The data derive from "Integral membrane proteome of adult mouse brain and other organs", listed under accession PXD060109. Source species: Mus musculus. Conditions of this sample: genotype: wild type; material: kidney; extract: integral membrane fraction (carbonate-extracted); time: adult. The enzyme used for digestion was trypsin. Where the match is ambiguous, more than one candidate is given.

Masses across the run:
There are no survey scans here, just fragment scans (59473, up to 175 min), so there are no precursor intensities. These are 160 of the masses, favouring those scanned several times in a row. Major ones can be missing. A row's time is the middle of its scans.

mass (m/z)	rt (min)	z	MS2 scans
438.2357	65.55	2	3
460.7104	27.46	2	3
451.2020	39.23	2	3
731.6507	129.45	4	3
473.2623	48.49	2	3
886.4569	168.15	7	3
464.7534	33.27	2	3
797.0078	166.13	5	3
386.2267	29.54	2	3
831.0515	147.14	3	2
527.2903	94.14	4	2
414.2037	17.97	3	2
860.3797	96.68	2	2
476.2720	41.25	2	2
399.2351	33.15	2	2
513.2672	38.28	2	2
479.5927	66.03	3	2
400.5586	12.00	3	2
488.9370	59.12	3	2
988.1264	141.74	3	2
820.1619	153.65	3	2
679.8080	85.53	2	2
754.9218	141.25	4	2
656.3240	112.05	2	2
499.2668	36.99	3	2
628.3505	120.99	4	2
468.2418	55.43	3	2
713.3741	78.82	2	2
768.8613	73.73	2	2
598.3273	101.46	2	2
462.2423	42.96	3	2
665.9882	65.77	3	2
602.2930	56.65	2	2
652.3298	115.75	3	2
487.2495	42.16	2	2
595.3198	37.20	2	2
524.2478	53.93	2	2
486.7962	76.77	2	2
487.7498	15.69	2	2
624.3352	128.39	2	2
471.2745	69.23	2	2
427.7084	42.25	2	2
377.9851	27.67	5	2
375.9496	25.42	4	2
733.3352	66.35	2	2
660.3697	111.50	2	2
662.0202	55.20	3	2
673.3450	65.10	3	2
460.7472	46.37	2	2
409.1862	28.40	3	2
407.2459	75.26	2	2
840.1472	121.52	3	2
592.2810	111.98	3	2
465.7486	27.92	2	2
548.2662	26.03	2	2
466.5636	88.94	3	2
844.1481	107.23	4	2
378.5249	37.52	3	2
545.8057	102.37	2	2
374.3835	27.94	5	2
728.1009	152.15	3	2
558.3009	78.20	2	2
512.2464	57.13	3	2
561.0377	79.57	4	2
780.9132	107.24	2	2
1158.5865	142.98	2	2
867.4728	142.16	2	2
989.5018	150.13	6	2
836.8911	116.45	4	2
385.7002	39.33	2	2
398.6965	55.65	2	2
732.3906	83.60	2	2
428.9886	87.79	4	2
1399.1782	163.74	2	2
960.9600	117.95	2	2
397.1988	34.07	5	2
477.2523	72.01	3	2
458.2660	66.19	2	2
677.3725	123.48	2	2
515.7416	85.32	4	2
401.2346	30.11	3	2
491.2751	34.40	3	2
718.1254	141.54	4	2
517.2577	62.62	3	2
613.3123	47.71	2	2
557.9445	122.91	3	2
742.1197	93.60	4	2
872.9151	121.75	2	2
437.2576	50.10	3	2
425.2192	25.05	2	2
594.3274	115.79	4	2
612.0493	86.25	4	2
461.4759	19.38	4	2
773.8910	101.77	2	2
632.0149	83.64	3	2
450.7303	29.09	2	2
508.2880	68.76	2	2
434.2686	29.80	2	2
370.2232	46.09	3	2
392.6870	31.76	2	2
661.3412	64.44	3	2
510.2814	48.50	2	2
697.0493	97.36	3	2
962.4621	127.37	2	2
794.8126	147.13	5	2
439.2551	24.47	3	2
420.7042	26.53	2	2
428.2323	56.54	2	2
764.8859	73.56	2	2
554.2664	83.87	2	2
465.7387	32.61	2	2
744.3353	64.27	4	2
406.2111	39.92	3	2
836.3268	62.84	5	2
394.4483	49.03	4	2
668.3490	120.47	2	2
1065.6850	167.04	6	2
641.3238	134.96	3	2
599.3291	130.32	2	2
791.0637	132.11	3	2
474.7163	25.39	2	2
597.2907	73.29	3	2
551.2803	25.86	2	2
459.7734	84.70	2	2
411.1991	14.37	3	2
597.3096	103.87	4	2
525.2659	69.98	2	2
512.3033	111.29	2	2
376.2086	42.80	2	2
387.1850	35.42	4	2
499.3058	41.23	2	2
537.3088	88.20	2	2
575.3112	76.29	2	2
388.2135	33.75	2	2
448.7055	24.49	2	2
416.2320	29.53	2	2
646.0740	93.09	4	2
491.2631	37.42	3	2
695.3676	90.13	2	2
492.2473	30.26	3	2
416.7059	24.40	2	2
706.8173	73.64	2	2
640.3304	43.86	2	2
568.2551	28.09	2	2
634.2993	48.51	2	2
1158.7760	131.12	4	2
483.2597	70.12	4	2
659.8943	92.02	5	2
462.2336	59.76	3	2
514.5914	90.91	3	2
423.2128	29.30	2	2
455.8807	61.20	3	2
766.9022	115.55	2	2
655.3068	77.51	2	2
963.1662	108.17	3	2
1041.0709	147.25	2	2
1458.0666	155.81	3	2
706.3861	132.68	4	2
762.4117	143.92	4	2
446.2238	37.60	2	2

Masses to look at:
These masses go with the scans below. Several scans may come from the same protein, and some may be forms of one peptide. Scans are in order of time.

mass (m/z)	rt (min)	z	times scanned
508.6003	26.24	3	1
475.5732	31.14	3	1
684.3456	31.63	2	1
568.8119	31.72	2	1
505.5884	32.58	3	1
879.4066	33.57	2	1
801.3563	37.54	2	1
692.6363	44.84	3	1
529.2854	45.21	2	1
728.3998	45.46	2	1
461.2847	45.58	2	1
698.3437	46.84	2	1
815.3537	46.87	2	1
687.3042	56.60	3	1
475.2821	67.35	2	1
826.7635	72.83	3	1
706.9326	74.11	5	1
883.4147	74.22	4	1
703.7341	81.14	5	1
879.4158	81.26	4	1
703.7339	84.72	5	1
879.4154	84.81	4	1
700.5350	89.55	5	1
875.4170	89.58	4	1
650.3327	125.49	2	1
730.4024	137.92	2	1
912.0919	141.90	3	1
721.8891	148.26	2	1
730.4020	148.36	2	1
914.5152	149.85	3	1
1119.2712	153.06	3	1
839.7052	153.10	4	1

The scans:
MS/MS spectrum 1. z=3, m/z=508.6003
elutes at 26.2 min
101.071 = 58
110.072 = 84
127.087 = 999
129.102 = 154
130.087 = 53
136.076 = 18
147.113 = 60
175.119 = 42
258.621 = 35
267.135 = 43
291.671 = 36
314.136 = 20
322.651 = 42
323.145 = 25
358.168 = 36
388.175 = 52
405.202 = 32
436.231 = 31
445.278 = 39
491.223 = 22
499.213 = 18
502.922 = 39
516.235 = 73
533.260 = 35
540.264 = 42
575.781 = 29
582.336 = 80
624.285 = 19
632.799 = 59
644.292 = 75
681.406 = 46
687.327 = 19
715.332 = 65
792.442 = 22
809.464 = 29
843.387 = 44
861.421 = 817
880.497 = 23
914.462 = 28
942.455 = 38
Proposed sequence: RAC(+57.02)QQAQVHANLK - confident
Fragment assignments: y(1)+ (147.113), y(4)+ (445.278), y(5)+ (582.336), y(5)++ (291.671), y(6)+ (681.406), y(7)+ (809.464), y(8)+ (880.497), b(3)+ (388.175), b(4)+ (516.235), b(4)++ (258.621), b(5)+ (644.292), b(5)++ (322.651), b(6)+ (715.332), b(6)++ (358.168), b(7)+ (843.387), b(8)+ (942.455), b(9)++ (540.264), b(10)++ (575.781), b(11)++ (632.799), y(1)-H2O+ (129.102), y(1)-NH3+ (130.087), y(7)-NH3+ (792.442), b(4)-NH3+ (499.213), b(5)-NH3++ (314.136), b(11)-NH3++ (624.285), a(8)+ (914.462), precursor-NH3+++ (502.922), internal HAN (323.145), internal AQVH (436.231), Imm-Q (101.071), Imm-H (110.072)

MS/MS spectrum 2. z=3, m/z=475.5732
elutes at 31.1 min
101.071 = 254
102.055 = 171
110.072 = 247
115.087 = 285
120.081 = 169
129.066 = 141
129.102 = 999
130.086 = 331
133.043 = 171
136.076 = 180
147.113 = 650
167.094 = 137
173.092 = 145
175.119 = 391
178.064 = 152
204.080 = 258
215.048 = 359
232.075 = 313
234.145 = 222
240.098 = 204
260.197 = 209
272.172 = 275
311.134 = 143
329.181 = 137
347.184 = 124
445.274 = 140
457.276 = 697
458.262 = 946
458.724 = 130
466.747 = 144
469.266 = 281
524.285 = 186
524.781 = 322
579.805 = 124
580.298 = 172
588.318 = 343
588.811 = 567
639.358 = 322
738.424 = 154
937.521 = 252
Proposed sequence: AC(+57.02)QQAQVH(+57.02)ANLK - probable
Fragment assignments: y(1)+ (147.113), y(2)+ (260.197), y(4)+ (445.274), y(5)+ (639.358), y(6)+ (738.424), y(8)+ (937.521), y(8)++ (469.266), b(2)+ (232.075), y(1)-H2O+ (129.102), y(1)-NH3+ (130.086), y(9)-NH3++ (524.781), y(10)-NH3++ (588.811), a(2)+ (204.080), Imm-Q (101.071), Imm-H (110.072), Imm-C(cam) (133.043)

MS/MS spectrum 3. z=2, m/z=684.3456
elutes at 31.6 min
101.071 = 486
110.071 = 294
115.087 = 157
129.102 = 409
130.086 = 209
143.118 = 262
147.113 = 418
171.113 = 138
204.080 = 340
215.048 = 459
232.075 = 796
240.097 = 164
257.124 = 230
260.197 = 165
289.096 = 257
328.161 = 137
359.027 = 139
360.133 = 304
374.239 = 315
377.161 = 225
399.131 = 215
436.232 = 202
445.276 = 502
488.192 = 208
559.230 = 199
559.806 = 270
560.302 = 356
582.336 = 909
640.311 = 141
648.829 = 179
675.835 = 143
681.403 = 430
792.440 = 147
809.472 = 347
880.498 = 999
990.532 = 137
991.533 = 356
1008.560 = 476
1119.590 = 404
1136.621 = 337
Against scan 2, the neutral mass is about 57.02 Da lighter. Recurring here: that scan's b(2)+, y(1)+, y(2)+ and y(4)+. Shifted by that mass: that scan's y(5)+ to 582.336, y(6)+ to 681.403, y(8)+ to 880.498.
Proposed sequence: AC(+57.02)QQAQVHANLK - confident
Fragment assignments: y(1)+ (147.113), y(2)+ (260.197), y(3)+ (374.239), y(4)+ (445.276), y(5)+ (582.336), y(6)+ (681.403), y(8)+ (880.498), y(9)+ (1008.560), y(10)+ (1136.621), y(11)++ (648.829), b(2)+ (232.075), b(3)+ (360.133), b(4)+ (488.192), b(5)+ (559.230), y(1)-H2O+ (129.102), y(1)-NH3+ (130.086), y(7)-NH3+ (792.440), y(9)-NH3+ (991.533), y(10)-NH3+ (1119.590), y(10)-NH3++ (560.302), y(11)-NH3++ (640.311), a(2)+ (204.080), precursor-NH3++ (675.835), internal QQ (257.124), internal C(+57.02)Q (289.096), internal QQA (328.161), internal AQVH (436.232), Imm-Q (101.071), Imm-H (110.071)

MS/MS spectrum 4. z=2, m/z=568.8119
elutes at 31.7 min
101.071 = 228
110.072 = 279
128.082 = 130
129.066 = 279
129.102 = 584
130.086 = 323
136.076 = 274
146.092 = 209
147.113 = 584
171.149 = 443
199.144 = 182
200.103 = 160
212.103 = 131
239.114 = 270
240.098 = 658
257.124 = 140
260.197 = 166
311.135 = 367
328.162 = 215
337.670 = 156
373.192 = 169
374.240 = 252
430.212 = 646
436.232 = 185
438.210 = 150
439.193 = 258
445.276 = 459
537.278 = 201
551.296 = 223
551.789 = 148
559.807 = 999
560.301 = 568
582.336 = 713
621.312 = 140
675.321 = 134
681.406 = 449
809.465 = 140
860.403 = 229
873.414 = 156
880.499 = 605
Against scan 3, this peptide measures about 231.07 Da lighter. The peaks in common include scan 3's y(1)+, y(2)+, y(3)+, y(4)+, y(5)+, y(6)+ and y(8)+. Shifted by that mass: scan 3's b(4)+ to 257.124 (b(2)+ here), b(5)+ to 328.162 (b(3)+ here).
Proposed sequence: QQAQVHANLK - confident
Fragment assignments: y(1)+ (147.113), y(2)+ (260.197), y(3)+ (374.240), y(4)+ (445.276), y(5)+ (582.336), y(6)+ (681.406), y(7)+ (809.465), y(8)+ (880.499), b(2)+ (257.124), b(3)+ (328.162), y(1)-H2O+ (129.102), y(1)-NH3+ (130.086), b(2)-H2O+ (239.114), b(2)-NH3+ (240.098), b(3)-NH3+ (311.135), b(4)-H2O+ (438.210), b(4)-NH3+ (439.193), b(5)-H2O+ (537.278), b(6)-NH3+ (675.321), b(6)-H2O++ (337.670), b(7)-H2O++ (373.192), b(8)-NH3+ (860.403), b(8)-H2O++ (430.212), a(1)+ (101.071), precursor-H2O++ (559.807), precursor-NH3++ (560.301), internal QA (200.103), internal AQVH (436.232), Imm-H (110.072)

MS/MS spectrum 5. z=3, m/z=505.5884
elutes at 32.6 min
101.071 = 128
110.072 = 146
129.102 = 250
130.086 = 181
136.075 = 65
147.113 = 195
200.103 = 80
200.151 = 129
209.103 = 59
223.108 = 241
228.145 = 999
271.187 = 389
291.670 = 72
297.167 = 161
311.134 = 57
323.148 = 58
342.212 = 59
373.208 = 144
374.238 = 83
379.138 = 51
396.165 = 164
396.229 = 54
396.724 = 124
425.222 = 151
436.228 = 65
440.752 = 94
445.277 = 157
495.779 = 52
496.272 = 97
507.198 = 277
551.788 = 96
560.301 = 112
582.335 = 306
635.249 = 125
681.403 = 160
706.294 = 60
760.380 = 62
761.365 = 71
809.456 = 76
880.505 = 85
Against scan 1, the neutral mass is about 9.04 Da lighter. Recurring here: that scan's y(1)+, y(4)+, y(5)+, y(5)++, y(6)+, y(7)+ and y(8)+. Moved by the same mass: scan 1's b(3)+ to 379.138, b(4)+ to 507.198, b(5)+ to 635.249, b(6)+ to 706.294.
Proposed sequence: RAC(+47.98)QQAQVHANLK - probable
Fragment assignments: y(1)+ (147.113), y(3)+ (374.238), y(4)+ (445.277), y(5)+ (582.335), y(5)++ (291.670), y(6)+ (681.403), y(7)+ (809.456), y(8)+ (880.505), y(8)++ (440.752), b(2)+ (228.145), b(3)+ (379.138), b(4)+ (507.198), b(5)+ (635.249), b(6)+ (706.294), y(1)-H2O+ (129.102), y(1)-NH3+ (130.086), y(7)-NH3++ (396.724), y(9)-NH3++ (496.272), y(10)-NH3++ (560.301), a(2)+ (200.151), internal QA (200.103), internal HA (209.103), internal HAN (323.148), internal AQVH (436.228), Imm-Q (101.071), Imm-H (110.072)

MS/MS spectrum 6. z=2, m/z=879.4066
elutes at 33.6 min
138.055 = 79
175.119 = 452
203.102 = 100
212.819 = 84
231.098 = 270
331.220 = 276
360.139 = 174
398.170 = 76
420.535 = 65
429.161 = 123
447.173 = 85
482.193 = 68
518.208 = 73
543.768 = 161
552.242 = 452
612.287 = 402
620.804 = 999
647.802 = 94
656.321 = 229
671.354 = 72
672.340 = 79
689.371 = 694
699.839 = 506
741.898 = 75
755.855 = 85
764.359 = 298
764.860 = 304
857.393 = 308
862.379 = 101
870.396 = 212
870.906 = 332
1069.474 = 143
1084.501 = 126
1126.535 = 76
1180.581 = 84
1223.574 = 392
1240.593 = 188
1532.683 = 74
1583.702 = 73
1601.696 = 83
Proposed sequence: TEESAPGPGGADAASERR - probable
Fragment assignments: y(1)+ (175.119), y(2)+ (331.220), y(6)+ (689.371), y(11)++ (543.768), y(13)+ (1240.593), y(13)++ (620.804), y(14)++ (656.321), y(15)++ (699.839), y(16)++ (764.359), b(2)+ (231.098), b(3)+ (360.139), b(4)+ (447.173), b(5)+ (518.208), b(17)+ (1583.702), y(6)-H2O+ (671.354), y(6)-NH3+ (672.340), y(13)-NH3+ (1223.574), y(13)-NH3++ (612.287), y(14)-NH3++ (647.802), y(16)-NH3++ (755.855), b(4)-H2O+ (429.161), a(2)+ (203.102), precursor-H2O++ (870.396), internal PGGAD (398.170), y(16)++ isotope (764.860), precursor-H2O++ isotope (870.906)

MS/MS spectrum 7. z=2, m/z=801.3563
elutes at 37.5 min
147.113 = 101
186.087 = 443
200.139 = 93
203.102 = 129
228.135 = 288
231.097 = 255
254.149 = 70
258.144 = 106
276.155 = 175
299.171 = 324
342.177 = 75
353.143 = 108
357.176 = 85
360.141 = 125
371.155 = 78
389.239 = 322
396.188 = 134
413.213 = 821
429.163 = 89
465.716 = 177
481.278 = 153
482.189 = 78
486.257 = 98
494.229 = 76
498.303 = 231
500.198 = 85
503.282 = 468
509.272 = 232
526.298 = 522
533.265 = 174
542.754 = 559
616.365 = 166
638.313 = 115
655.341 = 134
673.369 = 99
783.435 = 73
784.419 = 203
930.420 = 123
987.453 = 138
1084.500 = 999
Against scan 6, this peptide measures about 156.10 Da lighter. Recurring here: scan 6's b(2)+ and b(3)+. Shifted by that mass, divided by the ion's charge: that scan's y(6)+ to 533.265 (y(5)+ here), y(11)++ to 465.716 (y(10)++ here), y(13)+ to 1084.500 (y(12)+ here), y(13)++ to 542.754 (y(12)++ here).
Proposed sequence: TEESAPGPGGADAASER - probable
Fragment assignments: y(5)+ (533.265), y(10)+ (930.420), y(10)++ (465.716), y(11)+ (987.453), y(11)++ (494.229), y(12)+ (1084.500), y(12)++ (542.754), b(2)+ (231.097), b(3)+ (360.141), b(4)-H2O+ (429.163), b(5)-H2O+ (500.198), a(2)+ (203.102), internal GGA (186.087)

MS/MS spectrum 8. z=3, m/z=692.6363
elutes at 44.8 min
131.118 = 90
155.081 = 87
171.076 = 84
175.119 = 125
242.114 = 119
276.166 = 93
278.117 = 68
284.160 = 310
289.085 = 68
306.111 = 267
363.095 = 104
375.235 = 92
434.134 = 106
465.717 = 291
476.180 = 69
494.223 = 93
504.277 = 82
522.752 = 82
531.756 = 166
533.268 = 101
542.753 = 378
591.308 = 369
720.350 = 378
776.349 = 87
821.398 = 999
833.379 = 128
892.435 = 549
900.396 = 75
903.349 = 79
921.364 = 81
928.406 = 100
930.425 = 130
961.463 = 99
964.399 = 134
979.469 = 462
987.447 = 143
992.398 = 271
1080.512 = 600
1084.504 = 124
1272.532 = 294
Against scan 7, the neutral mass is about 474.19 Da heavier. Shared peaks include scan 7's y(5)+, y(10)+, y(10)++, y(11)+, y(11)++, y(12)+ and y(12)++.
Proposed sequence: (+42.01)-M(+15.99)ERTEESAPGPGGADAASER - probable
Fragment assignments: y(1)+ (175.119), y(5)+ (533.268), y(8)+ (776.349), y(9)+ (833.379), y(10)+ (930.425), y(10)++ (465.717), y(11)+ (987.447), y(11)++ (494.223), y(12)+ (1084.504), y(12)++ (542.753), b(7)+ (921.364), b(8)+ (992.398), b(7)-H2O+ (903.349), a(8)+ (964.399)

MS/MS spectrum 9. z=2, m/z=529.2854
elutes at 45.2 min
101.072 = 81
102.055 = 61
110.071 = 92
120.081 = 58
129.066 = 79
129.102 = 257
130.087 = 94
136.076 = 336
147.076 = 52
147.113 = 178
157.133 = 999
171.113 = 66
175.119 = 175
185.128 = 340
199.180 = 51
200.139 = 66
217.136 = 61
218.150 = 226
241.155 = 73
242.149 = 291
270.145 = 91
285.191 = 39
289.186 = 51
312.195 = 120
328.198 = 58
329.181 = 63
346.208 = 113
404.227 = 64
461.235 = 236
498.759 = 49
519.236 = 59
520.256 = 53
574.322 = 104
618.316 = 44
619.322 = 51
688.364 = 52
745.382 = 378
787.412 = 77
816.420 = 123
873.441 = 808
Proposed sequence: ALGAGNIDQAK - confident
Fragment assignments: y(1)+ (147.113), y(2)+ (218.150), y(3)+ (346.208), y(4)+ (461.235), y(5)+ (574.322), y(6)+ (688.364), y(7)+ (745.382), y(8)+ (816.420), y(9)+ (873.441), b(2)+ (185.128), b(3)+ (242.149), y(1)-H2O+ (129.102), y(1)-NH3+ (130.087), y(2)-H2O+ (200.139), y(3)-H2O+ (328.198), y(3)-NH3+ (329.181), a(2)+ (157.133), internal GA (129.066), internal LG (171.113), Imm-Q (101.072)

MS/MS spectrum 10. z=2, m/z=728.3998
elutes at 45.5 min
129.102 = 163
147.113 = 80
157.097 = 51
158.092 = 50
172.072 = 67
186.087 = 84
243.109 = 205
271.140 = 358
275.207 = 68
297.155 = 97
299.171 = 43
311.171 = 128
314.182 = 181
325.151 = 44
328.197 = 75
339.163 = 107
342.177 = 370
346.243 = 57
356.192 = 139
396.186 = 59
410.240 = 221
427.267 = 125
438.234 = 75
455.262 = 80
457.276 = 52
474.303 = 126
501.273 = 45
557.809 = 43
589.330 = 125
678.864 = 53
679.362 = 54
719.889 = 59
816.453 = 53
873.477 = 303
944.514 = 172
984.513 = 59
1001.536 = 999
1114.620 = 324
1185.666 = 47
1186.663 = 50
Proposed sequence: VGNALGAGNIDQAKK - confident
Fragment assignments: y(1)+ (147.113), y(2)+ (275.207), y(3)+ (346.243), y(4)+ (474.303), y(5)+ (589.330), y(7)+ (816.453), y(8)+ (873.477), y(9)+ (944.514), y(10)+ (1001.536), y(10)++ (501.273), y(11)+ (1114.620), y(11)++ (557.809), y(12)+ (1185.666), y(14)++ (678.864), b(2)+ (157.097), b(3)+ (271.140), b(4)+ (342.177), b(5)+ (455.262), y(4)-NH3+ (457.276), y(10)-NH3+ (984.513), b(4)-NH3+ (325.151), b(5)-NH3+ (438.234), a(2)+ (129.102), a(4)+ (314.182), a(5)+ (427.267), precursor-NH3++ (719.889), internal NA-CO (158.092), internal GN (172.072), internal NA (186.087), internal GNA (243.109), internal NAL (299.171), internal QAK (328.197), internal GNAL (356.192), y(14)++ isotope (679.362), y(12)+ isotope (1186.663)

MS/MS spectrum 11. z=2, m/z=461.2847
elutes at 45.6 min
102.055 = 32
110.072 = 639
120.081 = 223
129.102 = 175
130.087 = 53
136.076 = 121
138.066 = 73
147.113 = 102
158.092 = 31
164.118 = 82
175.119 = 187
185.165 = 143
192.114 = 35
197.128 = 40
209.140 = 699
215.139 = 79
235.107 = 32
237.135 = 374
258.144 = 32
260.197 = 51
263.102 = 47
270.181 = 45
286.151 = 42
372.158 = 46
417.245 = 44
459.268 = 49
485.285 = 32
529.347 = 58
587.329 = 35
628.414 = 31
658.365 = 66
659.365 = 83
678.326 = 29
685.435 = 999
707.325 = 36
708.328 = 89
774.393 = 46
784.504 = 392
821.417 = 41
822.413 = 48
Proposed sequence: HVGVILQR - confident
Fragment assignments: y(1)+ (175.119), y(4)+ (529.347), y(5)+ (628.414), y(6)+ (685.435), y(7)+ (784.504), b(2)+ (237.135), y(1)-NH3+ (158.092), y(2)-NH3+ (286.151), a(2)+ (209.140), internal GVI (270.181), Imm-H (110.072)

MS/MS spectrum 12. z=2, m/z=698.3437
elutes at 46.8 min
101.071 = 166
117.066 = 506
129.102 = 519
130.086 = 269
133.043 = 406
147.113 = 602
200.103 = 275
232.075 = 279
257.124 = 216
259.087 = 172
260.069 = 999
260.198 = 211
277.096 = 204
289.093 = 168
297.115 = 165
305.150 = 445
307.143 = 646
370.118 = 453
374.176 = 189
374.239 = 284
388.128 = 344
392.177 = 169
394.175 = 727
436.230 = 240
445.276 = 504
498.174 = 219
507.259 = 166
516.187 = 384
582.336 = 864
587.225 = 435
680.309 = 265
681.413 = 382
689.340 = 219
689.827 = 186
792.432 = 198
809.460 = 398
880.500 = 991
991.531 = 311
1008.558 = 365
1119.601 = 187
Against scan 3, the neutral mass is about 28.00 Da heavier. Shared peaks include scan 3's y(1)+, y(2)+, y(3)+, y(4)+, y(5)+, y(8)+ and y(9)+. Moved by the same mass: that scan's b(2)+ to 260.069, b(3)+ to 388.128, b(4)+ to 516.187, b(5)+ to 587.225.
Proposed sequence: (+27.99)-AC(+57.02)QQAQVHANLK - probable
Fragment assignments: y(1)+ (147.113), y(2)+ (260.198), y(3)+ (374.239), y(4)+ (445.276), y(5)+ (582.336), y(7)+ (809.460), y(8)+ (880.500), y(9)+ (1008.558), b(2)+ (260.069), b(3)+ (388.128), b(4)+ (516.187), b(5)+ (587.225), y(1)-H2O+ (129.102), y(1)-NH3+ (130.086), y(7)-NH3+ (792.432), y(9)-NH3+ (991.531), b(3)-H2O+ (370.118), b(4)-H2O+ (498.174), a(2)+ (232.075), precursor-H2O++ (689.340), precursor-NH3++ (689.827), internal QA (200.103), internal QQ (257.124), internal AQVH (436.230), Imm-Q (101.071), Imm-C(cam) (133.043)

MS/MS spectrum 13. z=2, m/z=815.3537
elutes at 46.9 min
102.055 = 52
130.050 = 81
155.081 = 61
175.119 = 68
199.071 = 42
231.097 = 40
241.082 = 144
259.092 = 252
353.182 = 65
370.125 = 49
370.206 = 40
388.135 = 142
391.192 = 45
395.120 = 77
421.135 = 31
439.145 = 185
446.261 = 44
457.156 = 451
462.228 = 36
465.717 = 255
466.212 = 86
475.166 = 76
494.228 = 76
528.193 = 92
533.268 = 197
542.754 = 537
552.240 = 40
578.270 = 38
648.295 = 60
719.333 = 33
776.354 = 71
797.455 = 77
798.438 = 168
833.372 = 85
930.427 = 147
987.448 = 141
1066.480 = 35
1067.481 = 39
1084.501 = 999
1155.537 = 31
Relative to scan 7, this peptide measures about 27.99 Da heavier. The peaks in common include scan 7's y(5)+, y(10)+, y(10)++, y(11)+, y(11)++, y(12)+ and y(12)++. Shifted by that mass: scan 7's b(2)+ to 259.092, b(3)+ to 388.135.
Proposed sequence: (+27.99)-TEESAPGPGGADAASER - probable
Fragment assignments: y(1)+ (175.119), y(3)+ (391.192), y(4)+ (462.228), y(5)+ (533.268), y(6)+ (648.295), y(7)+ (719.333), y(8)+ (776.354), y(9)+ (833.372), y(10)+ (930.427), y(10)++ (465.717), y(11)+ (987.448), y(11)++ (494.228), y(12)+ (1084.501), y(12)++ (542.754), y(13)+ (1155.537), y(13)++ (578.270), b(1)+ (130.050), b(2)+ (259.092), b(3)+ (388.135), b(4)+ (475.166), y(12)-NH3+ (1067.481), b(2)-H2O+ (241.082), b(3)-H2O+ (370.125), b(4)-H2O+ (457.156), b(5)-H2O+ (528.193), a(1)+ (102.055), a(2)+ (231.097), internal PG (155.081)

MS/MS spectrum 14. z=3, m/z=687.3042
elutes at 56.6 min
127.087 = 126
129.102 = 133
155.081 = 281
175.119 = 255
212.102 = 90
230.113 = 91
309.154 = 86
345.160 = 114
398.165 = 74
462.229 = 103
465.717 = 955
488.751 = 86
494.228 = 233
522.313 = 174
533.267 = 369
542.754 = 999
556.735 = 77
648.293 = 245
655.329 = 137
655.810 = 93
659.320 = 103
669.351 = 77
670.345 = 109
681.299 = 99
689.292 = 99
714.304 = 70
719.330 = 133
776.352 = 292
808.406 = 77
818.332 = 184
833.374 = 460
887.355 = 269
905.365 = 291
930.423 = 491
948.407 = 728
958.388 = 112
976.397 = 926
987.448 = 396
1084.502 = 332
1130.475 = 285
Against scan 8, the neutral mass is about 16.00 Da lighter. Recurring here: scan 8's y(8)+, y(9)+, y(10)+, y(10)++, y(11)+, y(11)++, y(12)+ and y(12)++. Moved by the same mass: scan 8's b(7)+ to 905.365, b(8)+ to 976.397.
Proposed sequence: (+42.01)-MERTEESAPGPGGADAASER - confident
Fragment assignments: y(1)+ (175.119), y(4)+ (462.229), y(5)+ (533.267), y(6)+ (648.293), y(7)+ (719.330), y(8)+ (776.352), y(9)+ (833.374), y(10)+ (930.423), y(10)++ (465.717), y(11)+ (987.448), y(11)++ (494.228), y(12)+ (1084.502), y(12)++ (542.754), b(5)+ (689.292), b(6)+ (818.332), b(7)+ (905.365), b(8)+ (976.397), b(10)+ (1130.475), b(7)-H2O+ (887.355), b(8)-H2O+ (958.388), b(10)-H2O++ (556.735), a(8)+ (948.407), precursor-H2O+++ (681.299), internal PG-CO (127.087), internal PG (155.081), internal GPG (212.102), internal AAS (230.113), internal PGPG (309.154), internal PGGAD (398.165)

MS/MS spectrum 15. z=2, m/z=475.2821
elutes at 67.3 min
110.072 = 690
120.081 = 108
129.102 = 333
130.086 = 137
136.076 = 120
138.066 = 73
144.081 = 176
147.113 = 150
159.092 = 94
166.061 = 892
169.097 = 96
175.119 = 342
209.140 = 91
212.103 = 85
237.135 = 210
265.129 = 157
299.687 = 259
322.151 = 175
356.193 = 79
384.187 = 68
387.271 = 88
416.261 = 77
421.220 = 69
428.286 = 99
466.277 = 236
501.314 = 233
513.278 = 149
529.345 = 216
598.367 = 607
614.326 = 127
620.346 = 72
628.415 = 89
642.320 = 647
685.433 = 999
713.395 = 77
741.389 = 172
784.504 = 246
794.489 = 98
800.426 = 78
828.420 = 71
Against scan 11, this peptide measures about 27.99 Da heavier. Shared peaks include scan 11's y(1)+, y(4)+, y(5)+, y(6)+ and y(7)+. Moved by the same mass: that scan's b(2)+ to 265.129.
Proposed sequence: (+27.99)-HVGVILQR - probable
Fragment assignments: y(1)+ (175.119), y(3)+ (416.261), y(4)+ (529.345), y(5)+ (628.415), y(6)+ (685.433), y(7)+ (784.504), b(1)+ (166.061), b(2)+ (265.129), b(3)+ (322.151), b(4)+ (421.220), a(1)+ (138.066), a(2)+ (237.135), precursor-H2O++ (466.277), Imm-H (110.072)

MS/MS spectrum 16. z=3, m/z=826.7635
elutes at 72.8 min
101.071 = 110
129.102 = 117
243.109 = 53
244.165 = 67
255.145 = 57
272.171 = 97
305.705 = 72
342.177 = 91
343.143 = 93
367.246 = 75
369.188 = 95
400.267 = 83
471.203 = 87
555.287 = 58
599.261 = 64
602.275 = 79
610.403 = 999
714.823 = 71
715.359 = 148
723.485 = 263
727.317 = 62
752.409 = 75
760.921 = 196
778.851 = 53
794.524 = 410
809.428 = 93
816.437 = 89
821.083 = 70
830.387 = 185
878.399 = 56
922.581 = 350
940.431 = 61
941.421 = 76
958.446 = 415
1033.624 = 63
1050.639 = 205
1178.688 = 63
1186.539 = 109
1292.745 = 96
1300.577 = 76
Proposed sequence: KDETQLDQPMNQQQALPIRPK - confident
Fragment assignments: y(2)+ (244.165), y(3)+ (400.267), y(5)+ (610.403), y(5)++ (305.705), y(6)+ (723.485), y(7)+ (794.524), y(8)+ (922.581), y(9)+ (1050.639), y(10)+ (1178.688), y(11)+ (1292.745), y(13)++ (760.921), b(5)+ (602.275), b(6)+ (715.359), b(7)+ (830.387), b(8)+ (958.446), b(10)+ (1186.539), b(11)+ (1300.577), b(12)++ (714.823), b(13)++ (778.851), b(15)++ (878.399), y(1)-H2O+ (129.102), y(13)-NH3++ (752.409), y(14)-NH3++ (816.437), b(8)-H2O+ (940.431), b(8)-NH3+ (941.421), precursor-NH3+++ (821.083), internal NQ (243.109), internal PMN (343.143), internal PIR (367.246), internal QPMN (471.203), internal PMNQQ (599.261), internal PMNQQQ (727.317), Imm-Q (101.071)

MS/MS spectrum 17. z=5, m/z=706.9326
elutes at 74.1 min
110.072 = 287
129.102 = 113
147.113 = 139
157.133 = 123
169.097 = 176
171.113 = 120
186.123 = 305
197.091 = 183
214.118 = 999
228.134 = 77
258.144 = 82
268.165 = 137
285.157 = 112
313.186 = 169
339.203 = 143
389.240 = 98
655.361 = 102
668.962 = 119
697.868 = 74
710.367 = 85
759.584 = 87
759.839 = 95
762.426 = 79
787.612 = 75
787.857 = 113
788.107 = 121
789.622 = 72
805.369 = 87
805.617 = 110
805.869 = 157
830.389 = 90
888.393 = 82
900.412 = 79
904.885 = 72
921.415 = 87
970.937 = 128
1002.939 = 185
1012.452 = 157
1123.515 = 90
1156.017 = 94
Proposed sequence: VNVALNSAVSHEPAHPVC(+57.02)PESHGEIM(+15.99)M(+15.99)TDLEK - probable
Fragment assignments: y(1)+ (147.113), y(3)+ (389.240), y(15)++ (904.885), y(17)++ (1002.939), y(17)+++ (668.962), y(23)+++ (888.393), y(24)+++ (921.415), b(2)+ (214.118), b(3)+ (313.186), y(1)-H2O+ (129.102), y(2)-H2O+ (258.144), y(17)-CH4SO++ (970.937), b(2)-NH3+ (197.091), a(2)+ (186.123), internal PA (169.097), internal VA (171.113), internal LN (228.134), internal NVA (285.157), Imm-H (110.072)

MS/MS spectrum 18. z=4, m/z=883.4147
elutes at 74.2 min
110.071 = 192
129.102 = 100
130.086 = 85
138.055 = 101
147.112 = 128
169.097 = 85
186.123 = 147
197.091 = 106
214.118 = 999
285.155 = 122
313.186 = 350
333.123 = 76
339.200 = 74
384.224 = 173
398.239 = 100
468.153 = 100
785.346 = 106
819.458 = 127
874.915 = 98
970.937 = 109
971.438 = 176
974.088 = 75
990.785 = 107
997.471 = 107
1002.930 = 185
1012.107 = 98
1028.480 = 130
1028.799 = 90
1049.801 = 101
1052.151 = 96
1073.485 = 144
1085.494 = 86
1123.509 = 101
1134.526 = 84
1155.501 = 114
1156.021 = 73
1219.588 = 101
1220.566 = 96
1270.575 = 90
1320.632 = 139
Same neutral mass as scan 17, in a different charge state and at about the same time. The peaks in common include scan 17's b(2)+, b(3)+, y(1)+ and y(17)++.
Proposed sequence: VNVALNSAVSHEPAHPVC(+57.02)PESHGEIM(+15.99)M(+15.99)TDLEK - probable
Fragment assignments: y(1)+ (147.112), y(17)++ (1002.930), y(20)++ (1155.501), y(26)+++ (974.088), y(27)+++ (1012.107), y(28)+++ (1049.801), y(29)+++ (1073.485), b(2)+ (214.118), b(3)+ (313.186), b(4)+ (384.224), y(1)-H2O+ (129.102), y(1)-NH3+ (130.086), y(9)-H2O+ (1123.509), y(10)-CH4SO+ (1134.526), y(17)-CH4SO++ (970.937), b(2)-NH3+ (197.091), a(2)+ (186.123), internal PA (169.097), internal NVA (285.155), internal NVAL (398.239), Imm-H (110.071), y(17)-CH4SO++ isotope (971.438)

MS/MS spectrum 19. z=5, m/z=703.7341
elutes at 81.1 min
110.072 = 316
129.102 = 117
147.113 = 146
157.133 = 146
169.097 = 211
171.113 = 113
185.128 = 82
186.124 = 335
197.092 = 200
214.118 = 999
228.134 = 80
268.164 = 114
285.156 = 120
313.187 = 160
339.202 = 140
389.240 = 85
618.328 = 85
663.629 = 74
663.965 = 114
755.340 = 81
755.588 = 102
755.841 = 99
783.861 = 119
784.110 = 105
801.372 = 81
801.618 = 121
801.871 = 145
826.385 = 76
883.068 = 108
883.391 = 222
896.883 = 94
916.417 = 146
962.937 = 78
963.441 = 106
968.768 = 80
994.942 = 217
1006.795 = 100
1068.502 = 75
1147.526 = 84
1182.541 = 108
Proposed sequence: VNVALNSAVSHEPAHPVC(+57.02)PESHGEIMM(+15.99)TDLEK - possible; VNVALNSAVSHEPAHPVC(+57.02)PESHGEIM(+15.99)MTDLEK - possible
Fragment assignments (best match): y(1)+ (147.113), y(3)+ (389.240), y(7)+ (883.391), y(10)+ (1182.541), y(15)++ (896.883), y(17)++ (994.942), y(17)+++ (663.629), y(20)++ (1147.526), y(23)+++ (883.068), y(26)+++ (968.768), y(27)+++ (1006.795), b(2)+ (214.118), b(3)+ (313.187), y(1)-H2O+ (129.102), y(17)-CH4SO++ (962.937), b(2)-NH3+ (197.092), a(2)+ (186.124), internal AL-CO (157.133), internal PA (169.097), internal VA (171.113), internal AL (185.128), internal LN (228.134), internal NVA (285.156), Imm-H (110.072), y(17)+++ isotope (663.965), y(17)-CH4SO++ isotope (963.441)

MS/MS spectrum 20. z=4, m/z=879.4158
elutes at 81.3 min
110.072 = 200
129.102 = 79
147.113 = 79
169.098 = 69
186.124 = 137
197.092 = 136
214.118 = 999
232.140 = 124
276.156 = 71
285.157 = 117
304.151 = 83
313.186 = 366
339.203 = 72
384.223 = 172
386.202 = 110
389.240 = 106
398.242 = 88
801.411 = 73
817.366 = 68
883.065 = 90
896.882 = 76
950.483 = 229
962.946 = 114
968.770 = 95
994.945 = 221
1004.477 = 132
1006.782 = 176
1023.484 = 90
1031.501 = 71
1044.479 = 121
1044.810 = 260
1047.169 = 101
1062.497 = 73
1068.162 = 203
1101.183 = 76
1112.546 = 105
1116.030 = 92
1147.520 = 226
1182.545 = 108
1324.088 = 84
Proposed sequence: VNVALNSAVSHEPAHPVC(+57.02)PESHGEIM(+15.99)MTDLEK - possible; VNVALNSAVSHEPAHPVC(+57.02)PESHGEIMM(+15.99)TDLEK - possible
Fragment assignments (best match): y(1)+ (147.113), y(2)+ (276.156), y(3)+ (389.240), y(10)+ (1182.545), y(15)++ (896.882), y(17)++ (994.945), y(20)++ (1147.520), y(23)++ (1324.088), y(23)+++ (883.065), y(26)+++ (968.770), y(27)+++ (1006.782), y(28)+++ (1044.479), y(29)+++ (1068.162), y(30)+++ (1101.183), b(2)+ (214.118), b(3)+ (313.186), b(4)+ (384.223), b(28)+++ (1004.477), y(1)-H2O+ (129.102), y(17)-CH4SO++ (962.946), b(2)-NH3+ (197.092), a(2)+ (186.124), internal PA (169.098), internal NVA (285.157), internal ALNS (386.202), internal NVAL (398.242), Imm-H (110.072), y(28)+++ isotope (1044.810)

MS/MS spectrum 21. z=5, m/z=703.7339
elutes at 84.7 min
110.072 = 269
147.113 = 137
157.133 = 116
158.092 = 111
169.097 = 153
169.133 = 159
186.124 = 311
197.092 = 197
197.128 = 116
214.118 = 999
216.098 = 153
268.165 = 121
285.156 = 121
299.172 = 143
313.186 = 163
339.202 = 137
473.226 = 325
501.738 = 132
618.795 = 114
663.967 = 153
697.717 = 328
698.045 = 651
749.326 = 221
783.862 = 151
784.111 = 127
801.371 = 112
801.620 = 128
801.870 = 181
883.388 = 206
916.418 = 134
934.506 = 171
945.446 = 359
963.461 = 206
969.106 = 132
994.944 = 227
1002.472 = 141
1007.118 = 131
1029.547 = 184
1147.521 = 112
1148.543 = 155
Proposed sequence: VNVALNSAVSHEPAHPVC(+57.02)PESHGEIMM(+15.99)TDLEK - unlikely; VNVALNSAVSHEPAHPVC(+57.02)PESHGEIM(+15.99)MTDLEK - unlikely
Fragment assignments (best match): y(1)+ (147.113), y(7)+ (883.388), y(17)++ (994.944), y(20)++ (1147.521), b(2)+ (214.118), b(3)+ (313.186), b(2)-NH3+ (197.092), a(2)+ (186.124), internal NVA (285.156), internal ALN (299.172), Imm-H (110.072)

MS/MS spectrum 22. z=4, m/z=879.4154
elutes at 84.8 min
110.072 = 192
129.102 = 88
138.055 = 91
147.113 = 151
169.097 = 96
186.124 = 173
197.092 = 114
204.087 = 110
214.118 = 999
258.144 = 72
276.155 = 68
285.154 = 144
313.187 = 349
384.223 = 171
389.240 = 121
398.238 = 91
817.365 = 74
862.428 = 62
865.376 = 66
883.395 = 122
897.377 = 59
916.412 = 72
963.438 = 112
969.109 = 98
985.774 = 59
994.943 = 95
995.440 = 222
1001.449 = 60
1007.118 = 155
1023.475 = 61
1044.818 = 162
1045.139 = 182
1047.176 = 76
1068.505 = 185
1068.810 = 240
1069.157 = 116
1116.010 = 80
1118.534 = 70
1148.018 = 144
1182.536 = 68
Proposed sequence: VNVALNSAVSHEPAHPVC(+57.02)PESHGEIMM(+15.99)TDLEK - possible; VNVALNSAVSHEPAHPVC(+57.02)PESHGEIM(+15.99)MTDLEK - possible
Fragment assignments (best match): y(1)+ (147.113), y(2)+ (276.155), y(3)+ (389.240), y(7)+ (883.395), y(10)+ (1182.536), y(17)++ (994.943), b(2)+ (214.118), b(3)+ (313.187), b(4)+ (384.223), y(1)-H2O+ (129.102), y(2)-H2O+ (258.144), y(7)-H2O+ (865.376), y(10)-CH4SO+ (1118.534), b(2)-NH3+ (197.092), a(2)+ (186.124), internal PA (169.097), internal NVA (285.154), internal NVAL (398.238), Imm-H (110.072), y(17)++ isotope (995.440)

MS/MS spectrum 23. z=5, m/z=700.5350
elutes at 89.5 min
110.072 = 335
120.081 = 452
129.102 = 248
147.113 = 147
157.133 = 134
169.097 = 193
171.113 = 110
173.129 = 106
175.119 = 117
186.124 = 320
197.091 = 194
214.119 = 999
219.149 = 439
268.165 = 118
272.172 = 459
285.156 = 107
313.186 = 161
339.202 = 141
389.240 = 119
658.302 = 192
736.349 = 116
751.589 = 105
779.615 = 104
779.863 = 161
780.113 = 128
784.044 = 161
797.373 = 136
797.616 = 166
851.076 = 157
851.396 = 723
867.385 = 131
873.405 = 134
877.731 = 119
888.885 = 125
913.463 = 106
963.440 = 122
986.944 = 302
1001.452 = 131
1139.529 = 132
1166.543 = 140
Compared with scan 17, the neutral mass is about 31.99 Da lighter. The peaks in common include that scan's b(2)+, b(3)+, y(1)+ and y(3)+. Moved by the same mass, divided by the ion's charge: that scan's y(15)++ to 888.885, y(17)++ to 986.944, y(17)+++ to 658.302, y(23)+++ to 877.731.
Proposed sequence: VNVALNSAVSHEPAHPVC(+57.02)PESHGEIMMTDLEK - probable
Fragment assignments: y(1)+ (147.113), y(3)+ (389.240), y(6)+ (736.349), y(7)+ (867.385), y(10)+ (1166.543), y(15)++ (888.885), y(17)++ (986.944), y(17)+++ (658.302), y(20)++ (1139.529), y(23)+++ (877.731), y(26)+++ (963.440), y(27)+++ (1001.452), b(2)+ (214.119), b(3)+ (313.186), b(23)+++ (797.373), y(1)-H2O+ (129.102), b(2)-NH3+ (197.091), a(2)+ (186.124), internal PA (169.097), internal VA (171.113), internal NVA (285.156), Imm-H (110.072)

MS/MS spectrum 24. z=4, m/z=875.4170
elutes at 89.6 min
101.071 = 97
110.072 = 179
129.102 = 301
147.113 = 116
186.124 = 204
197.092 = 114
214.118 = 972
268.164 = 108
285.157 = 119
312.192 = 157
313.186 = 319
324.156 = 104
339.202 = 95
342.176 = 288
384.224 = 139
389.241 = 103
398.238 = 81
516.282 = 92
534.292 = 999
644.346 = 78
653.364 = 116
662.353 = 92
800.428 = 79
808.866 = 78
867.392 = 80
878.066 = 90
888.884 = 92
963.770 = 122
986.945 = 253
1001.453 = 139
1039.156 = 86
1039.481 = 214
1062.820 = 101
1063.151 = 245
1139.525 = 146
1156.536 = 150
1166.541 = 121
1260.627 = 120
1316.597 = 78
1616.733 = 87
Same neutral mass as scan 23, at another charge and at about the same time. The peaks in common include scan 23's y(1)+, y(3)+, y(7)+, y(10)+, y(15)++, y(17)++, y(20)++ and y(27)+++.
Proposed sequence: VNVALNSAVSHEPAHPVC(+57.02)PESHGEIMMTDLEK - probable
Fragment assignments: y(1)+ (147.113), y(3)+ (389.241), y(7)+ (867.392), y(10)+ (1166.541), y(14)+ (1616.733), y(14)++ (808.866), y(15)++ (888.884), y(17)++ (986.945), y(20)++ (1139.525), y(27)+++ (1001.453), y(28)+++ (1039.156), y(29)+++ (1062.820), b(2)+ (214.118), b(3)+ (313.186), b(4)+ (384.224), y(1)-H2O+ (129.102), b(2)-NH3+ (197.092), a(2)+ (186.124), internal NVA (285.157), internal NVAL (398.238), Imm-H (110.072), y(29)+++ isotope (1063.151)

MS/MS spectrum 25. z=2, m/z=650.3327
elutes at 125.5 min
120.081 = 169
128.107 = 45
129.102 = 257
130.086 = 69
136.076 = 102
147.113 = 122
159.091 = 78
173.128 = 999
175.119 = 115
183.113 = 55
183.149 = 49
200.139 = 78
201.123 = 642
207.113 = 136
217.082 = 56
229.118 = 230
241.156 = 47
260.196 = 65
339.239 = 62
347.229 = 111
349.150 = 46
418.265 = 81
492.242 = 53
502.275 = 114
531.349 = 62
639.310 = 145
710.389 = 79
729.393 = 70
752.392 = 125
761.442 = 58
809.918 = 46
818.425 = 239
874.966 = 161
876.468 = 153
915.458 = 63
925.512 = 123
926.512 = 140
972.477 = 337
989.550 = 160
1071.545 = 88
Proposed sequence: DLVGYIFTTDR - confident
Fragment assignments: y(1)+ (175.119), y(4)+ (492.242), y(5)+ (639.310), y(6)+ (752.392), y(7)+ (915.458), y(8)+ (972.477), y(9)+ (1071.545), b(2)+ (229.118), a(2)+ (201.123), Imm-F (120.081), Imm-Y (136.076)
Another precursor seems to contribute: SIISETSNKIDTEIASLK, charge 3, m/z 650.35; its peaks: y(1)+ (147.113), y(2)+ (260.196), y(3)+ (347.229), y(4)+ (418.265), y(5)+ (531.349), y(7)+ (761.442), y(8)+ (876.468), y(9)+ (989.550)

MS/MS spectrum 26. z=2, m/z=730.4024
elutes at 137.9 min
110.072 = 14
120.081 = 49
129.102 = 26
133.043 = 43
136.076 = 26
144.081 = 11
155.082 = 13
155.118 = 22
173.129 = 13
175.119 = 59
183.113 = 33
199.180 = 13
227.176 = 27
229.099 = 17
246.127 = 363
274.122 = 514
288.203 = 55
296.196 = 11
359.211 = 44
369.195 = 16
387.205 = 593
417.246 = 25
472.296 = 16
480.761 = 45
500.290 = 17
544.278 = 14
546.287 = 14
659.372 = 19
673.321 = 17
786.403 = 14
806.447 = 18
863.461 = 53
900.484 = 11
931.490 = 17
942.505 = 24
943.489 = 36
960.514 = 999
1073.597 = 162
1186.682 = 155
Proposed sequence: C(+57.02)LLLPGFLEELR - confident
Fragment assignments: y(1)+ (175.119), y(2)+ (288.203), y(3)+ (417.246), y(4)+ (546.287), y(5)+ (659.372), y(6)+ (806.447), y(7)+ (863.461), y(8)+ (960.514), y(8)++ (480.761), y(9)+ (1073.597), y(10)+ (1186.682), b(2)+ (274.122), b(3)+ (387.205), b(4)+ (500.290), y(8)-H2O+ (942.505), y(8)-NH3+ (943.489), b(3)-H2O+ (369.195), a(1)+ (133.043), a(2)+ (246.127), a(3)+ (359.211), a(4)+ (472.296), internal PG (155.082), internal LL-CO (199.180), internal LL (227.176), internal PGFLE (544.278), internal PGFLEE (673.321), Imm-F (120.081)

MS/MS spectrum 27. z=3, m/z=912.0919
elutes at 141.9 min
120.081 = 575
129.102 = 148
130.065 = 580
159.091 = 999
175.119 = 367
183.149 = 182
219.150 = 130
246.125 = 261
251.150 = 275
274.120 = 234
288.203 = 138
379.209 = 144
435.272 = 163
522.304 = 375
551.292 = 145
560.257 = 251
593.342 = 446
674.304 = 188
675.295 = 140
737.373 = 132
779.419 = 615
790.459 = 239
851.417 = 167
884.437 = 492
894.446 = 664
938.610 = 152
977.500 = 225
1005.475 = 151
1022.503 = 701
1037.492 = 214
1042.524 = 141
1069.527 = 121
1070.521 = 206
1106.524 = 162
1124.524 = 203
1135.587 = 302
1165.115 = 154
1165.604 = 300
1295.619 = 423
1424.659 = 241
Proposed sequence: LHQATWGGWSWEC(+57.02)LQDWASFLR - confident
Fragment assignments: y(1)+ (175.119), y(2)+ (288.203), y(3)+ (435.272), y(4)+ (522.304), y(5)+ (593.342), y(6)+ (779.419), y(7)+ (894.446), y(8)+ (1022.503), y(9)+ (1135.587), y(10)+ (1295.619), y(11)+ (1424.659), b(2)+ (251.150), b(3)+ (379.209), b(5)+ (551.292), b(6)+ (737.373), b(8)+ (851.417), b(9)+ (1037.492), b(10)+ (1124.524), y(8)-NH3+ (1005.475), b(10)-H2O+ (1106.524), internal WS-CO (246.125), internal WS (274.120), Imm-F (120.081), Imm-W (159.091)

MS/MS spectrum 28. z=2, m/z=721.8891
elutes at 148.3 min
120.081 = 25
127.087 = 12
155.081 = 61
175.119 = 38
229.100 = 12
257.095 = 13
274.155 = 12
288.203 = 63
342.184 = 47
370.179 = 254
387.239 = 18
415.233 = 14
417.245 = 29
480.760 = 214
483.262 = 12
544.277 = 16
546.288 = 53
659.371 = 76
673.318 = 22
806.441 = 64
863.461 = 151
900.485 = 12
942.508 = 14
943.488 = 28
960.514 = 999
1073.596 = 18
Relative to scan 26, the neutral mass is about 17.03 Da lighter. Shared peaks include scan 26's y(3)+, y(4)+, y(5)+, y(6)+, y(7)+, y(8)+, y(8)++ and y(9)+. Shifted by that mass: that scan's b(2)+ to 257.095, b(3)+ to 370.179, b(4)+ to 483.262.
Proposed sequence: C(+39.99)LLLPGFLEELR - likely
Fragment assignments: y(1)+ (175.119), y(2)+ (288.203), y(3)+ (417.245), y(4)+ (546.288), y(5)+ (659.371), y(6)+ (806.441), y(7)+ (863.461), y(8)+ (960.514), y(8)++ (480.760), y(9)+ (1073.596), b(2)+ (257.095), b(3)+ (370.179), b(4)+ (483.262), y(8)-H2O+ (942.508), y(8)-NH3+ (943.488), a(2)+ (229.100), a(3)+ (342.184), internal PG-CO (127.087), internal PG (155.081), internal LPGF (415.233), internal PGFLE (544.277), internal PGFLEE (673.318), Imm-F (120.081)

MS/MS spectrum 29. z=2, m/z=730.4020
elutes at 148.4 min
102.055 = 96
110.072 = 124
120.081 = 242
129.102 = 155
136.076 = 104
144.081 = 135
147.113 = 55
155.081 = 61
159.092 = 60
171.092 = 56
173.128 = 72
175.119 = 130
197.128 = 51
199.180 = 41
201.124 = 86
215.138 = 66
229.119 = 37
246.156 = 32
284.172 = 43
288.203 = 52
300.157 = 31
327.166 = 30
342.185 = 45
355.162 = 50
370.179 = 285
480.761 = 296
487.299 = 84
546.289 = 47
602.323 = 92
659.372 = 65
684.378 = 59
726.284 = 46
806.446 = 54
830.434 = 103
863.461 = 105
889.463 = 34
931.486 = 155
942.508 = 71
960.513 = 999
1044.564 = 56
Same precursor as scan 26, but 10 min later. The peaks in common include scan 26's y(1)+, y(2)+, y(4)+, y(5)+, y(6)+, y(7)+, y(8)+ and y(8)++.
Proposed sequence: C(+57.02)LLLPGFLEELR - confident
Fragment assignments: y(1)+ (175.119), y(2)+ (288.203), y(4)+ (546.289), y(5)+ (659.372), y(6)+ (806.446), y(7)+ (863.461), y(8)+ (960.513), y(8)++ (480.761), y(8)-H2O+ (942.508), internal PG (155.081), Imm-E (102.055), Imm-F (120.081)

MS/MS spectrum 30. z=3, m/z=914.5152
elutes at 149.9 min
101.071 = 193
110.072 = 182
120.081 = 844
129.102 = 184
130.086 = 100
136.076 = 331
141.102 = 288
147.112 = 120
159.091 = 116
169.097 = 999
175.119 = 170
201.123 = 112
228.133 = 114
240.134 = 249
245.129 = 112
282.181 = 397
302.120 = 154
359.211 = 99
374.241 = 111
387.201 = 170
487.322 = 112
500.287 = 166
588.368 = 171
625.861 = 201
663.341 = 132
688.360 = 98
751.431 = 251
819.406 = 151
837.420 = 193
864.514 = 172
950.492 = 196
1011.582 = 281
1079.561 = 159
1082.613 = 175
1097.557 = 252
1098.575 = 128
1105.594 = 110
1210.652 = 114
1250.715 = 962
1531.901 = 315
Proposed sequence: LTQTYVMIFIPALPAAFLYTLQVK - confident
Fragment assignments: y(1)+ (147.112), y(3)+ (374.241), y(4)+ (487.322), y(5)+ (588.368), y(6)+ (751.431), y(7)+ (864.514), y(8)+ (1011.582), y(9)+ (1082.613), y(11)+ (1250.715), y(11)++ (625.861), y(14)+ (1531.901), b(7)+ (837.420), b(8)+ (950.492), b(9)+ (1097.557), b(10)+ (1210.652), y(1)-H2O+ (129.102), y(1)-NH3+ (130.086), b(6)-H2O+ (688.360), b(7)-H2O+ (819.406), b(9)-H2O+ (1079.561), internal PA-CO (141.102), internal PA (169.097), internal QV (228.133), internal PAA (240.134), internal MI (245.129), internal IPA (282.181), internal PAAF (387.201), internal PAAFL (500.287), Imm-Q (101.071), Imm-F (120.081), Imm-Y (136.076)

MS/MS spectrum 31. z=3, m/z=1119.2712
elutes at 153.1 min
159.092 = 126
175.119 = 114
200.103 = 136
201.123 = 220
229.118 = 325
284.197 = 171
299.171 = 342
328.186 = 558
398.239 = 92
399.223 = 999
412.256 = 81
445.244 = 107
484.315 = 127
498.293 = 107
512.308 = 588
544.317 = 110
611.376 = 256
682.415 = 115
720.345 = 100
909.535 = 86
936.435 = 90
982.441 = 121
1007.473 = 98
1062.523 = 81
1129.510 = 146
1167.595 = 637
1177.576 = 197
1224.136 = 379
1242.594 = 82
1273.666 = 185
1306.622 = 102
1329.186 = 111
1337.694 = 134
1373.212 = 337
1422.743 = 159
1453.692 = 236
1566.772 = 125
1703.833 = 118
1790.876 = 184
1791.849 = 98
Proposed sequence: DIVALVAQVIPIYAVSHLFEGLAC(+57.02)TC(+57.02)GGILR - confident
Fragment assignments: y(1)+ (175.119), y(8)+ (936.435), y(9)+ (1007.473), y(11)+ (1177.576), y(12)+ (1306.622), y(13)+ (1453.692), y(14)+ (1566.772), y(15)+ (1703.833), y(16)+ (1790.876), y(19)++ (1062.523), y(21)++ (1167.595), y(22)++ (1224.136), y(23)++ (1273.666), y(24)++ (1337.694), y(25)++ (1373.212), y(26)++ (1422.743), b(2)+ (229.118), b(3)+ (328.186), b(4)+ (399.223), b(5)+ (512.308), b(6)+ (611.376), b(7)+ (682.415), b(9)+ (909.535), y(24)-NH3++ (1329.186), a(2)+ (201.123), a(5)+ (484.315), internal AQ (200.103), internal IVA (284.197), internal VAQ (299.171), internal VAQV (398.239), internal LVAQ (412.256), internal PIYA (445.244)

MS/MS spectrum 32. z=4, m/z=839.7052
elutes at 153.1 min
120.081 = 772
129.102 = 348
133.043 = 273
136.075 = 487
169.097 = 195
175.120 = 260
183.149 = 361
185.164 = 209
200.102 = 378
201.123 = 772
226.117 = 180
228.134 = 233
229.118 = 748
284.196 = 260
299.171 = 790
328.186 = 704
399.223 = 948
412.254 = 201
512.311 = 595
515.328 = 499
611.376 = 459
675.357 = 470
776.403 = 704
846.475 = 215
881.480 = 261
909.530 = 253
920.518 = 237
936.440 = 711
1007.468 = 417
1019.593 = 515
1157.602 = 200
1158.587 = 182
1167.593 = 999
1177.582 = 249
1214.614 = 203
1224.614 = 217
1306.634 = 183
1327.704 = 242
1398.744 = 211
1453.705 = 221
Same neutral mass as scan 31, in a different charge state and at about the same time. Shared peaks include that scan's b(9)+, y(1)+, y(8)+, y(9)+, y(11)+, y(12)+, y(13)+ and y(21)++.
Proposed sequence: DIVALVAQVIPIYAVSHLFEGLAC(+57.02)TC(+57.02)GGILR - confident
Fragment assignments: y(1)+ (175.120), y(5)+ (515.328), y(6)+ (675.357), y(7)+ (776.403), y(8)+ (936.440), y(9)+ (1007.468), y(11)+ (1177.582), y(12)+ (1306.634), y(13)+ (1453.705), y(21)++ (1167.593), b(2)+ (229.118), b(3)+ (328.186), b(4)+ (399.223), b(5)+ (512.311), b(6)+ (611.376), b(9)+ (909.530), y(21)-H2O++ (1158.587), a(2)+ (201.123), internal AQ (200.102), internal QV (228.134), internal IVA (284.196), internal VAQ (299.171), internal LVAQ (412.254), Imm-F (120.081), Imm-C(cam) (133.043), Imm-Y (136.075)

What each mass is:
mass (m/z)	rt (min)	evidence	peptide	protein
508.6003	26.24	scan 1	RAC(+57.02)QQAQVHANLK	Slc47a1
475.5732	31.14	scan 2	AC(+57.02)QQAQVH(+57.02)ANLK	Slc47a1
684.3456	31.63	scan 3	AC(+57.02)QQAQVHANLK	Slc47a1
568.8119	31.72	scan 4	QQAQVHANLK	Slc47a1
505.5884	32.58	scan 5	RAC(+47.98)QQAQVHANLK	Slc47a1
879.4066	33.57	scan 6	TEESAPGPGGADAASERR	Slc47a1
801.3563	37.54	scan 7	TEESAPGPGGADAASER	Slc47a1
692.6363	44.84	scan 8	(+42.01)-M(+15.99)ERTEESAPGPGGADAASER	Slc47a1
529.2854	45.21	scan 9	ALGAGNIDQAK	Slc47a1
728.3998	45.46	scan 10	VGNALGAGNIDQAKK	Slc47a1
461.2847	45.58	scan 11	HVGVILQR	Slc47a1
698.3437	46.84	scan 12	(+27.99)-AC(+57.02)QQAQVHANLK	Slc47a1
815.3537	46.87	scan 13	(+27.99)-TEESAPGPGGADAASER	Slc47a1
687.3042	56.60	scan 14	(+42.01)-MERTEESAPGPGGADAASER	Slc47a1
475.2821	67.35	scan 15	(+27.99)-HVGVILQR	Slc47a1
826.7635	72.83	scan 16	KDETQLDQPMNQQQALPIRPK	Slc47a1
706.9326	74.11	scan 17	VNVALNSAVSHEPAHPVC(+57.02)PESHGEIM(+15.99)M(+15.99)TDLEK	Slc47a1
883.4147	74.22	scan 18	VNVALNSAVSHEPAHPVC(+57.02)PESHGEIM(+15.99)M(+15.99)TDLEK	Slc47a1
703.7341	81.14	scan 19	VNVALNSAVSHEPAHPVC(+57.02)PESHGEIMM(+15.99)TDLEK (site uncertain)	Slc47a1
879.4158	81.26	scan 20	VNVALNSAVSHEPAHPVC(+57.02)PESHGEIM(+15.99)MTDLEK (site uncertain)	Slc47a1
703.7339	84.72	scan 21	VNVALNSAVSHEPAHPVC(+57.02)PESHGEIMM(+15.99)TDLEK (only a guess)	Slc47a1, if the peptide is right
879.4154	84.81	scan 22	VNVALNSAVSHEPAHPVC(+57.02)PESHGEIMM(+15.99)TDLEK (site uncertain)	Slc47a1
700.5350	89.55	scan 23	VNVALNSAVSHEPAHPVC(+57.02)PESHGEIMMTDLEK	Slc47a1
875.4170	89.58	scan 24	VNVALNSAVSHEPAHPVC(+57.02)PESHGEIMMTDLEK	Slc47a1
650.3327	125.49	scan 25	DLVGYIFTTDR	Slc47a1
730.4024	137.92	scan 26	C(+57.02)LLLPGFLEELR	Slc47a1
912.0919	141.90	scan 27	LHQATWGGWSWEC(+57.02)LQDWASFLR	Slc47a1
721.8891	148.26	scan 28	C(+39.99)LLLPGFLEELR (uncertain)	Slc47a1, if the peptide is right
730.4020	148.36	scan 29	C(+57.02)LLLPGFLEELR	Slc47a1
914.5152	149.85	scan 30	LTQTYVMIFIPALPAAFLYTLQVK	Slc47a1
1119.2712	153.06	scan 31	DIVALVAQVIPIYAVSHLFEGLAC(+57.02)TC(+57.02)GGILR	Slc47a1
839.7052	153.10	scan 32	DIVALVAQVIPIYAVSHLFEGLAC(+57.02)TC(+57.02)GGILR	Slc47a1

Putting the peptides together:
- Scans 1, 2, 3, 4, 5, 6, 7, 8, 9, 10, 11, 12, 13, 14, 15, 16, 17, 18, 19, 20, 22, 23, 24, 25, 26, 27, 29, 30, 31 and 32: 16 peptides of Multidrug and toxin extrusion protein 1 (Slc47a1, Q8K0H1). These scans cover residues 1-21, 25-36, 111-118, 153-176, 240-261, 320-334, 359-400 and 464-529 of its 567 residues. Scans 21 and 28 may belong here too.